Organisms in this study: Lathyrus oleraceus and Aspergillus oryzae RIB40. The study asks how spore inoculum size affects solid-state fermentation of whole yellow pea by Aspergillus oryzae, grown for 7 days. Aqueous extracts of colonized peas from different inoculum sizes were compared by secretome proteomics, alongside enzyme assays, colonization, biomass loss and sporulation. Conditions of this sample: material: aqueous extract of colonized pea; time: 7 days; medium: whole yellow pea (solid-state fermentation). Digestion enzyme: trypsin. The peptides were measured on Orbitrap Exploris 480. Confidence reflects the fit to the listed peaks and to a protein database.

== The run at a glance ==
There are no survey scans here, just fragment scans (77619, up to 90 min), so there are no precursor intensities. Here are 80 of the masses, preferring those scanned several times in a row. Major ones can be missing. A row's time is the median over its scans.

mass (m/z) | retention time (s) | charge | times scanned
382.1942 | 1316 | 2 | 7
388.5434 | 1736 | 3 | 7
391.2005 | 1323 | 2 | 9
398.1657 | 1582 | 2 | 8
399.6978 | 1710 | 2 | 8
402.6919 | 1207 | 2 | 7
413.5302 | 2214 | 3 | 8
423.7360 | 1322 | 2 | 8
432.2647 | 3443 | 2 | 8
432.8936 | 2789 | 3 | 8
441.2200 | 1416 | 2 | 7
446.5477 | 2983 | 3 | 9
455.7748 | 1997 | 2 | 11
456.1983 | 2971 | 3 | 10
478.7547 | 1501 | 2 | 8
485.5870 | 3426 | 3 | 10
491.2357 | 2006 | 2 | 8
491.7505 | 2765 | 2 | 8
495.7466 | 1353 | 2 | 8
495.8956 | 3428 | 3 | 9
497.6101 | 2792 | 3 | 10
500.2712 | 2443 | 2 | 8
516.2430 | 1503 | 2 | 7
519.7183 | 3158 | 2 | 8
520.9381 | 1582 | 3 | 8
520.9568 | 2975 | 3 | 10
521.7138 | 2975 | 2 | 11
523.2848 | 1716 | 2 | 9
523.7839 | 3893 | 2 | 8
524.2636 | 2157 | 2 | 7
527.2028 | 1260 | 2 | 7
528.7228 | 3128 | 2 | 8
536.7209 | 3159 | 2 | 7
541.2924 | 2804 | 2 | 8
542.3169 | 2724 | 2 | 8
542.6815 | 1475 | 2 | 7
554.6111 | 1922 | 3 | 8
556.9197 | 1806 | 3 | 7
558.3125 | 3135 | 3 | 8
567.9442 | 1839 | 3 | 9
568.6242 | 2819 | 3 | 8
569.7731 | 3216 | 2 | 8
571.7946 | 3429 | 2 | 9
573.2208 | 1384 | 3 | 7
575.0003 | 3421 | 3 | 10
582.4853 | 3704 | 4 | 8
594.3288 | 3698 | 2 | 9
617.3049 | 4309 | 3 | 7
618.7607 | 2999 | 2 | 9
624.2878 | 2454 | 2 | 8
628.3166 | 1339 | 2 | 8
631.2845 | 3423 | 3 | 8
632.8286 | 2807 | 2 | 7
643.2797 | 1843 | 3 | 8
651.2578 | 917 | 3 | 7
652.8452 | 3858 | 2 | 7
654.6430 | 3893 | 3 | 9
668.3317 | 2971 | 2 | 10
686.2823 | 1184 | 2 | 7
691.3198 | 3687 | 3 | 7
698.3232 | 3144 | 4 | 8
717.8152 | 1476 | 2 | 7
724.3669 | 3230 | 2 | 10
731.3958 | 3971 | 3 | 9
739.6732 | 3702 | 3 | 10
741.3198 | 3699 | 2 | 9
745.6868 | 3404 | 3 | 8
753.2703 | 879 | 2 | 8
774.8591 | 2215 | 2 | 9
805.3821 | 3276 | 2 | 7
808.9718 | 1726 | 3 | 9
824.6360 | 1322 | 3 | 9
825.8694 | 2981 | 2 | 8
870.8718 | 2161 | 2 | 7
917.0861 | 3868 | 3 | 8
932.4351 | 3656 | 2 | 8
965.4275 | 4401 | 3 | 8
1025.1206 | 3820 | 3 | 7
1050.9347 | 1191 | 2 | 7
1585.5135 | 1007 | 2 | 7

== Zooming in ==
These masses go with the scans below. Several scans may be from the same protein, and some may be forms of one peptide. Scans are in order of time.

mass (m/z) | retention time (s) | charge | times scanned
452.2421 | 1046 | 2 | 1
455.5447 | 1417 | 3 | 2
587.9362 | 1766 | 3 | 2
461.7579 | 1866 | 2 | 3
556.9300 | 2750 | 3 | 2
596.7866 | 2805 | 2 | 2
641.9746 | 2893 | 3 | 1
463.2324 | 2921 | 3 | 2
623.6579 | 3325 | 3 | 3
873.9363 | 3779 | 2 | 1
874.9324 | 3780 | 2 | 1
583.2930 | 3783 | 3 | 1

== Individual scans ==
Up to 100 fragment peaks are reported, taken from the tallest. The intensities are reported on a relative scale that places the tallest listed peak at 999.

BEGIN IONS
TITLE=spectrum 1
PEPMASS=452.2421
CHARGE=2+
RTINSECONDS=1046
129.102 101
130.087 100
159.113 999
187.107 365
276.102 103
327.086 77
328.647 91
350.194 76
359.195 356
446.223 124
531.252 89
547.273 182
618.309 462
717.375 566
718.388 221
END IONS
Call: SVVATSPDK
Conf.: 99%
Matched peaks: y3 = 359.20, y4 = 446.22, y5 = 547.27, y6 = 618.31, y7 = 717.38, b2 = 187.11, y1-H2O = 129.10, y1-NH3 = 130.09, a2 = 159.11

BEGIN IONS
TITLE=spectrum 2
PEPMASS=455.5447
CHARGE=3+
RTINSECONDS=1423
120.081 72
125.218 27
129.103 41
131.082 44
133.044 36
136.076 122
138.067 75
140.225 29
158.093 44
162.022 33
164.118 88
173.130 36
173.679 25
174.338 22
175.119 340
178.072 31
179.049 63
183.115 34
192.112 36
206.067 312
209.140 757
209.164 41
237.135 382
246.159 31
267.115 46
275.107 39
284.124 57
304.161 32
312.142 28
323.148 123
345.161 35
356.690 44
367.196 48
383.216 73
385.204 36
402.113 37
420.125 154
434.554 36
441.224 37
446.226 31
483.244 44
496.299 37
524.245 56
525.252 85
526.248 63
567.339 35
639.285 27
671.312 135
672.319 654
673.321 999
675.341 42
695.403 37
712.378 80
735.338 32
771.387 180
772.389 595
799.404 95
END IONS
Call: M(ox)FSQC(cam)QAIHAR
Conf.: 70%
Other possibilities: something else (prob. 30%)
Matched peaks: y1 = 175.12, y2 = 246.16, y3 = 383.22, y3++ = 192.11, y4 = 496.30, y5 = 567.34, y6 = 695.40, y1-NH3 = 158.09, a2 = 267.12, immonium F = 120.08, immonium C(cam) = 133.04

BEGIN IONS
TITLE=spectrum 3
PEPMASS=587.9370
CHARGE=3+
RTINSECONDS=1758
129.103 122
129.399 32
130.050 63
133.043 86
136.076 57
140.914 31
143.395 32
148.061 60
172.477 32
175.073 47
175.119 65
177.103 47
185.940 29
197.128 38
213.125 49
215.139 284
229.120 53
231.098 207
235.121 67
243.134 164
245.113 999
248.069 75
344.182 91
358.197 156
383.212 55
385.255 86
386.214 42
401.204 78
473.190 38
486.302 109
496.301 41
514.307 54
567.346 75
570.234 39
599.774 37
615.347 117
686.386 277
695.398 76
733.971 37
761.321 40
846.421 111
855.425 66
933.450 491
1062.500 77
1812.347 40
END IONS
Call: HPYM(ox)FSQC(cam)QAIHAR
Conf.: 90%
Matched peaks: y1 = 175.12, y3 = 383.21, y4 = 496.30, y5 = 567.35, y6 = 695.40, y7 = 855.43, b2 = 235.12, b6-H2O = 761.32, immonium C(cam) = 133.04, immonium Y = 136.08

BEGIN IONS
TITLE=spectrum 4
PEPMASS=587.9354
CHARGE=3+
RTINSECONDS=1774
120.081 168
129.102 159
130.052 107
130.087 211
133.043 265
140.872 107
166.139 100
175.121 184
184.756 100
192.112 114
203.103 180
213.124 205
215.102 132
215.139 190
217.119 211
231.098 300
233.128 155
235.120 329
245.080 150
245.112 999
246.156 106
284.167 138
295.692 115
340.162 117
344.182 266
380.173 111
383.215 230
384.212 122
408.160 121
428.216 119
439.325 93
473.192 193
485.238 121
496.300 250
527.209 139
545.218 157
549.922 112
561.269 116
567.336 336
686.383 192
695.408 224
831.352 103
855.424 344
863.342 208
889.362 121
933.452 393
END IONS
The same precursor as scan 3 and at about the same time. Shared peaks include that scan's b2, y1, y3, y4, y5 and y7.
Call: HPYM(ox)FSQC(cam)QAIHAR
Conf.: 99%
Matched peaks: y1 = 175.12, y2 = 246.16, y3 = 383.22, y3++ = 192.11, y4 = 496.30, y5 = 567.34, y5++ = 284.17, y7 = 855.42, y7++ = 428.22, b2 = 235.12, b4 = 545.22, b3-H2O = 380.17, b4-H2O = 527.21, b7-H2O = 889.36, int PYM(ox) = 408.16, immonium F = 120.08, immonium C(cam) = 133.04

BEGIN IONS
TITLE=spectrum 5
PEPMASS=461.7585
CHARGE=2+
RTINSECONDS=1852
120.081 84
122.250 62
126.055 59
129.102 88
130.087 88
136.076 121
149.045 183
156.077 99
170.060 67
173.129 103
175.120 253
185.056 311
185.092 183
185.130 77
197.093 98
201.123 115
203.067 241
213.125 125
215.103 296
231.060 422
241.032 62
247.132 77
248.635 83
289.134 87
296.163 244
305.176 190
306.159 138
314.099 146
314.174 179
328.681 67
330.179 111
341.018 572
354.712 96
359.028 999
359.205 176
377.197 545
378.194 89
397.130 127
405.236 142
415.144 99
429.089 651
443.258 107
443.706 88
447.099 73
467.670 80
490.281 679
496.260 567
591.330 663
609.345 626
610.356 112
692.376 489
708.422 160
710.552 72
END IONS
Call: (ac)-ATVIHSPR
Conf.: 99%
Matched peaks: y1 = 175.12, y3 = 359.21, y4 = 496.26, y4++ = 248.64, y5 = 609.35, y5++ = 305.18, y6 = 708.42, y6++ = 354.71, y7++ = 405.24, b2 = 215.10, b3 = 314.17, y5-H2O = 591.33, b2-H2O = 197.09, b3-H2O = 296.16

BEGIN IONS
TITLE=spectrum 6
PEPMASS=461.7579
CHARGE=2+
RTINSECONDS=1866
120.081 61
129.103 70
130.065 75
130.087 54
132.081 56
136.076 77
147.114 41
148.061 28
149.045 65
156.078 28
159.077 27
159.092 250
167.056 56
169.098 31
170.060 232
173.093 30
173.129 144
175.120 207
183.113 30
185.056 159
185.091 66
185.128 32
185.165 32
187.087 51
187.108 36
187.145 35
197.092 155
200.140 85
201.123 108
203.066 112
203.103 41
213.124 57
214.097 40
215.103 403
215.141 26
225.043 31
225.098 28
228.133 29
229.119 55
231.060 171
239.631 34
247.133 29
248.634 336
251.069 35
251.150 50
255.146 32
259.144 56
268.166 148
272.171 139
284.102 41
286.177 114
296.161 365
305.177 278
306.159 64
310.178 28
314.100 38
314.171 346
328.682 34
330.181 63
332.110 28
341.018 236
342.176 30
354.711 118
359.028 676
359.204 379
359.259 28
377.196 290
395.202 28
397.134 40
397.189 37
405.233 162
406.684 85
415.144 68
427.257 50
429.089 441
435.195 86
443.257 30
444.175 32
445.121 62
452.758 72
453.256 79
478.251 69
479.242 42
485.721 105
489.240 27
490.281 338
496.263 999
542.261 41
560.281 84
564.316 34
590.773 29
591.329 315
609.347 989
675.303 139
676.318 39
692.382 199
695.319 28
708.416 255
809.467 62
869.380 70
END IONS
Same precursor as scan 5 and at about the same time. The peaks in common include that scan's y3, y4, y4++, y5, y5++, y6, y6++ and y7++.
Call: (ac)-ATVIHSPR
Conf.: 99%
Matched peaks: y1 = 175.12, y2 = 272.17, y3 = 359.20, y4 = 496.26, y4++ = 248.63, y5 = 609.35, y5++ = 305.18, y6 = 708.42, y6++ = 354.71, y7 = 809.47, y7++ = 405.23, b2 = 215.10, b3 = 314.17, b4 = 427.26, b5 = 564.32, y2-NH3 = 255.15, y3-NH3 = 342.18, y4-H2O = 478.25, y4-NH3 = 479.24, y4-H2O++ = 239.63, y5-H2O = 591.33, b2-H2O = 197.09, b3-H2O = 296.16, a2 = 187.11, a3 = 286.18, parent-H2O++ = 452.76, int TV-CO = 173.13, int TV-H2O = 183.11, int SP = 185.09, int TV = 201.12, int HS = 225.10, int IH = 251.15, parent-H2O++ 13C = 453.26

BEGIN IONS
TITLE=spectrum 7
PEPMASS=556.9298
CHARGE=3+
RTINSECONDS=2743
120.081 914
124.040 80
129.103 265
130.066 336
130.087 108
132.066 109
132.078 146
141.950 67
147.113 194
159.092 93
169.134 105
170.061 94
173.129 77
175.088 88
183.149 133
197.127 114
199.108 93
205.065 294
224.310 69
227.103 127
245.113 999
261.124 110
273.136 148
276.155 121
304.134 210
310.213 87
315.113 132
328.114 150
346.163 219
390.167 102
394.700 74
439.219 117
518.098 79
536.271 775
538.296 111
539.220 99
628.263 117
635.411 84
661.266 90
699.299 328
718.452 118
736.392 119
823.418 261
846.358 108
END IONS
Call: GKDPDDAFSSIPYEK
Conf.: 99%
Matched peaks: y1 = 147.11, y2 = 276.16, y3 = 439.22, y4 = 536.27, y6 = 736.39, y7 = 823.42, b6 = 628.26, b7 = 699.30, b8 = 846.36, y1-H2O = 129.10, y1-NH3 = 130.09, y2-NH3++ = 130.07, int PY = 261.12, int DPD = 328.11, int PYE = 390.17, immonium F = 120.08

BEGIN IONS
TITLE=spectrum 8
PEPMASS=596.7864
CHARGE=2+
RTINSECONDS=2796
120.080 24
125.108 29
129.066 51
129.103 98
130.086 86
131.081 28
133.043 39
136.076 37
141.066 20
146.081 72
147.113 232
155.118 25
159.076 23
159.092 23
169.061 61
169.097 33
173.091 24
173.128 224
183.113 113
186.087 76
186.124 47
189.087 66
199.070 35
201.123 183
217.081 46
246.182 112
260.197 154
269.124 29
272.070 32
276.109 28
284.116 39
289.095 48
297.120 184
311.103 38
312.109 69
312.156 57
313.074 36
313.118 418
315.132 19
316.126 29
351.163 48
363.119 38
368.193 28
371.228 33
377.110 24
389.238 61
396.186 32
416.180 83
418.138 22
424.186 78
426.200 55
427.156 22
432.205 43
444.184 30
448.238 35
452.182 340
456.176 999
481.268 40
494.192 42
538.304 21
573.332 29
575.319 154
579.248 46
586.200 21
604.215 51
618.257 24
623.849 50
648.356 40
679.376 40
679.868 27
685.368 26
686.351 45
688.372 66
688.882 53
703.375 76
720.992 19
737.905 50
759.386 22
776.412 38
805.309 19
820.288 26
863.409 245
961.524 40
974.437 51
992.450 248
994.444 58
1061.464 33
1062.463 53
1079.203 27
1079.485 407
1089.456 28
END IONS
Call: LSEC(cam)QWELK
Conf.: 99%
Matched peaks: y1 = 147.11, y2 = 260.20, y3 = 389.24, y4 = 575.32, y5 = 703.38, y6 = 863.41, y6++ = 432.21, y7 = 992.45, y8 = 1079.49, b2 = 201.12, b5 = 618.26, y1-H2O = 129.10, y1-NH3 = 130.09, y3-H2O = 371.23, y5-H2O = 685.37, y5-NH3 = 686.35, y7-H2O = 974.44, y8-H2O = 1061.46, y8-NH3 = 1062.46, b2-H2O = 183.11, b3-H2O = 312.16, a2 = 173.13, int SEC(cam) = 377.11, int EC(cam)Q = 418.14, int EC(cam)QW = 604.22, immonium C(cam) = 133.04, immonium W = 159.09

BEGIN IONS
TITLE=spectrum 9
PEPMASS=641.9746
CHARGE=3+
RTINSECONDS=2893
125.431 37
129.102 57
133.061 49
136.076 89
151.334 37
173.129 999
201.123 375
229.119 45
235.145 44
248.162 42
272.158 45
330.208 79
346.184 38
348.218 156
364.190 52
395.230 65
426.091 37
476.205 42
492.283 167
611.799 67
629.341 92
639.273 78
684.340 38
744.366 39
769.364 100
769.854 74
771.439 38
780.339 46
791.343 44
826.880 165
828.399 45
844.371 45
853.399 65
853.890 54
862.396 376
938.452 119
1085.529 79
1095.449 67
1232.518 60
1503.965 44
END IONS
Call: SLADSVEHFGHDHPFTK
Conf.: 90%
Matched peaks: y2 = 248.16, y3 = 395.23, y4 = 492.28, y5 = 629.34, y6 = 744.37, y8 = 938.45, y9 = 1085.53, y10++ = 611.80, y13++ = 769.36, y14++ = 826.88, y15++ = 862.40, b2 = 201.12, b3 = 272.16, y1-H2O = 129.10, y15-H2O++ = 853.40, y15-NH3++ = 853.89, b12-H2O++ = 639.27, a2 = 173.13, int VE = 229.12

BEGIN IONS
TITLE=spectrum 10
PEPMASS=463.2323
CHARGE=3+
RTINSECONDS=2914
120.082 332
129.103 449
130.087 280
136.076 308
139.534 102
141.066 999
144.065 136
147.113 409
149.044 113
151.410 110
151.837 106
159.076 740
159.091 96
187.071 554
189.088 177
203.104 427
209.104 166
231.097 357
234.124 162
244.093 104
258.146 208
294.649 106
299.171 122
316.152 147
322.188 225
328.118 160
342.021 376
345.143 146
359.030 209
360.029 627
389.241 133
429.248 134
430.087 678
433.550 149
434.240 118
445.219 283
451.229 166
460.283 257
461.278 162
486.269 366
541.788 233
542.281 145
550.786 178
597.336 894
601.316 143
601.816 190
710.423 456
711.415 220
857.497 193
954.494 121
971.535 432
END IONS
Call: ADTENFIHAIEK
Conf.: 99%
Matched peaks: y1 = 147.11, y3 = 389.24, y4 = 460.28, y5 = 597.34, y5++ = 299.17, y6 = 710.42, y7 = 857.50, y7++ = 429.25, y8 = 971.54, y8++ = 486.27, y9++ = 550.79, y10++ = 601.32, b2 = 187.07, y1-H2O = 129.10, y1-NH3 = 130.09, y2-H2O = 258.15, y8-NH3 = 954.49, y9-H2O++ = 541.79, y9-NH3++ = 542.28, a2 = 159.08, int TE-CO = 203.10, int HA = 209.10, int TE = 231.10, int EN = 244.09, int IHA = 322.19, int TEN = 345.14, int HAIE = 451.23, immonium F = 120.08, y10++ 13C = 601.82

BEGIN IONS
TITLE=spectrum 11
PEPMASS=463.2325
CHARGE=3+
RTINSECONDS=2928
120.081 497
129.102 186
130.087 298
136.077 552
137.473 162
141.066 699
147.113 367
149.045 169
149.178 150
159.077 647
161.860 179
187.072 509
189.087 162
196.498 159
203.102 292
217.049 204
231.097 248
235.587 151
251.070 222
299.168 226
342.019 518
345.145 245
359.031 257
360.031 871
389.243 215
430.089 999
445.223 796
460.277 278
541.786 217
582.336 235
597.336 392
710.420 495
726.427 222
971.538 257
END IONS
The same precursor as scan 10 and at about the same time. Shared peaks include that scan's b2, y1, y3, y4, y5, y5++, y6 and y8.
Call: ADTENFIHAIEK
Conf.: 99%
Matched peaks: y1 = 147.11, y3 = 389.24, y4 = 460.28, y5 = 597.34, y5++ = 299.17, y6 = 710.42, y8 = 971.54, b2 = 187.07, y1-H2O = 129.10, y1-NH3 = 130.09, y9-H2O++ = 541.79, a2 = 159.08, immonium F = 120.08

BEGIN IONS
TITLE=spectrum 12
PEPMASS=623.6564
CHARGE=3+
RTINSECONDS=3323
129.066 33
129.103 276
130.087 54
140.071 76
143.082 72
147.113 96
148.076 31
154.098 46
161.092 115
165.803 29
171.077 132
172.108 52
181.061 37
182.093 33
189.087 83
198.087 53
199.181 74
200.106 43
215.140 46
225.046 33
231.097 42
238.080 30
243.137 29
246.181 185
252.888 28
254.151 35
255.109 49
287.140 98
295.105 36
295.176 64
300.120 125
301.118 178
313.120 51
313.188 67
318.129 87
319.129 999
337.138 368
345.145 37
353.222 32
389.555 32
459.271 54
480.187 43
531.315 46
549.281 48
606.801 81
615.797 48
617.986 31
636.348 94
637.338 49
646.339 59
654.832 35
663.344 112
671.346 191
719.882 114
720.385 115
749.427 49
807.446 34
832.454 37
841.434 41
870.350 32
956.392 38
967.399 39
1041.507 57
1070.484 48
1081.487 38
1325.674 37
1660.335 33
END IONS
Call: STEIILDTNHVDIGDVK
Conf.: 99%
Matched peaks: y1 = 147.11, y2 = 246.18, y5 = 531.32, y6 = 646.34, y10++ = 549.28, y11++ = 606.80, y12 = 1325.67, y12++ = 663.34, y13++ = 719.88, b2 = 189.09, b3 = 318.13, y1-H2O = 129.10, y1-NH3 = 130.09, y12-NH3++ = 654.83, b2-H2O = 171.08, b3-H2O = 300.12, a2 = 161.09, parent-NH3+++ = 617.99, y13++ 13C = 720.39

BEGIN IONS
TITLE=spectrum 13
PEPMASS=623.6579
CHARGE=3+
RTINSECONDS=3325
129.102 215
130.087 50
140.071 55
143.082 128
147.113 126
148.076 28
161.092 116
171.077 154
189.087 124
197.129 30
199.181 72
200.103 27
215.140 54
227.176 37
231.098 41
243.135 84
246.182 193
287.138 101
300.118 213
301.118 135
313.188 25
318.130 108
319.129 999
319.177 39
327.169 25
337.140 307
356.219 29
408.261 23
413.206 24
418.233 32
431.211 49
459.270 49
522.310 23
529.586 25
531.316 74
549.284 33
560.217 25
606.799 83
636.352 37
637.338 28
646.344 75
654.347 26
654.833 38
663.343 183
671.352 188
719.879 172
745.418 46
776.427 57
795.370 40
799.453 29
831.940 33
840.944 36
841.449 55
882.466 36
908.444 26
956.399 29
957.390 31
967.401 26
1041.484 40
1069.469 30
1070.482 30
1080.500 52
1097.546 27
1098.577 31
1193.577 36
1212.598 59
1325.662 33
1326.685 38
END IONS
The same precursor as scan 12 and at about the same time. The peaks in common include that scan's y2, y5, y6, y10++, y11++, y12, y12++ and y13++.
Call: STEIILDTNHVDIGDVK
Conf.: 99%
Matched peaks: y1 = 147.11, y2 = 246.18, y4 = 418.23, y5 = 531.32, y6 = 646.34, y7 = 745.42, y8 = 882.47, y10 = 1097.55, y10++ = 549.28, y11 = 1212.60, y11++ = 606.80, y12 = 1325.66, y12++ = 663.34, y13++ = 719.88, y14++ = 776.43, y15++ = 840.94, b2 = 189.09, b3 = 318.13, b4 = 431.21, y1-H2O = 129.10, y1-NH3 = 130.09, y12-NH3++ = 654.83, y15-H2O++ = 831.94, b2-H2O = 171.08, b3-H2O = 300.12, b4-H2O = 413.21, a2 = 161.09, int EII = 356.22, y15++ 13C = 841.45

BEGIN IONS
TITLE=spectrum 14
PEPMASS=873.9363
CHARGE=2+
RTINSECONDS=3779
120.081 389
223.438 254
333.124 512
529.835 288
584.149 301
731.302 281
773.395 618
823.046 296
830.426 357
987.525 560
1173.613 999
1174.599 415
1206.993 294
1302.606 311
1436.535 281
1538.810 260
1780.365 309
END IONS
Call: C(cam)TALQWLTPAQTSNR
Conf.: 85%
Other possibilities: something else (prob. 15%)
Matched peaks: y7 = 773.40, y9 = 987.53, y10 = 1173.61, b3 = 333.12

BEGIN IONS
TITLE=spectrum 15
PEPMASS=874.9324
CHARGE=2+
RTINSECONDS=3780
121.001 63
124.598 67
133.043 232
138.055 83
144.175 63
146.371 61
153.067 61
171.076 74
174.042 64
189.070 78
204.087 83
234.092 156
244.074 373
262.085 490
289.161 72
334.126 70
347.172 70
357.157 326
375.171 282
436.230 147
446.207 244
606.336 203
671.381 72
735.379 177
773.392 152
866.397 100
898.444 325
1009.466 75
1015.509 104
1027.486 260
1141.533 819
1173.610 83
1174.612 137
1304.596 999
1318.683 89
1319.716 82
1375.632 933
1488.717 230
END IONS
Call: C(cam)TLAQWLTPAQTSNR as its M+2 isotope
Conf.: 35%
Other possibilities: C(cam)TALQWLTPAQTSNR as its M+2 isotope (prob. 30%); something else (prob. 35%)
The peaks leave doubt about the order of one residue pair.
Matched peaks under the best match: y2 = 289.16, y7 = 773.39, y10 = 1173.61, b2 = 262.09, b3 = 375.17, b4 = 446.21, b2-H2O = 244.07, b3-H2O = 357.16, a1 = 133.04, a2 = 234.09, a3 = 347.17, y10 13C = 1174.61

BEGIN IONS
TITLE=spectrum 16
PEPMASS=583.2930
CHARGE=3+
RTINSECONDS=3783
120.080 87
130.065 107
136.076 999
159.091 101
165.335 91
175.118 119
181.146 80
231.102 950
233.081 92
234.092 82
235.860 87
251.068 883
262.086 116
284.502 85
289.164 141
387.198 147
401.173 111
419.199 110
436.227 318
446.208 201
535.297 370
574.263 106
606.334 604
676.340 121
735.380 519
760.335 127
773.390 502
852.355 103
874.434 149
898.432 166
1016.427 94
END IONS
Call: C(cam)TALQWLTPAQTSNR as its M+1 isotope
Conf.: 99%
Matched peaks: y1 = 175.12, y2 = 289.16, y6 = 676.34, y7 = 773.39, y7++ = 387.20, y8 = 874.43, b2 = 262.09, b4 = 446.21, b5 = 574.26, b6 = 760.34, a2 = 234.09, immonium W = 159.09

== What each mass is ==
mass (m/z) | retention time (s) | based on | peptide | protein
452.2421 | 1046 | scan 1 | SVVATSPDK | AO090011000940
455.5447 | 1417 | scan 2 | M(ox)FSQC(cam)QAIHAR (uncertain) | AO090011000940, if the peptide is right
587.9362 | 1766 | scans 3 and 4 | HPYM(ox)FSQC(cam)QAIHAR | AO090011000940
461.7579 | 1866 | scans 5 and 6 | (ac)-ATVIHSPR | AO090011000940
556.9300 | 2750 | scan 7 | GKDPDDAFSSIPYEK | AO090011000940
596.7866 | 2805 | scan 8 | LSEC(cam)QWELK | AO090011000940
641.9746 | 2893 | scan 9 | SLADSVEHFGHDHPFTK | AO090011000940
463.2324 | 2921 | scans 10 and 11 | ADTENFIHAIEK | AO090011000940
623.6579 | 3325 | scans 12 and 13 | STEIILDTNHVDIGDVK | AO090011000940
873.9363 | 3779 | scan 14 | C(cam)TALQWLTPAQTSNR | AO090011000940
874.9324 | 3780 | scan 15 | C(cam)TLAQWLTPAQTSNR as its M+2 isotope (only a guess) | -
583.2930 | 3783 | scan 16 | C(cam)TALQWLTPAQTSNR as its M+1 isotope | AO090011000940

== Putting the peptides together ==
- Scans 1, 3, 4, 5, 6, 7, 8, 9, 10, 11, 12, 13, 14 and 16: 9 peptides of Leucine aminopeptidase 2 (AO090011000940, Q2TZ99). These scans cover residues 2-9, 54-70, 117-131, 133-146, 222-251, 351-367 and 374-388 of its 615 residues. Scan 2 may belong here too.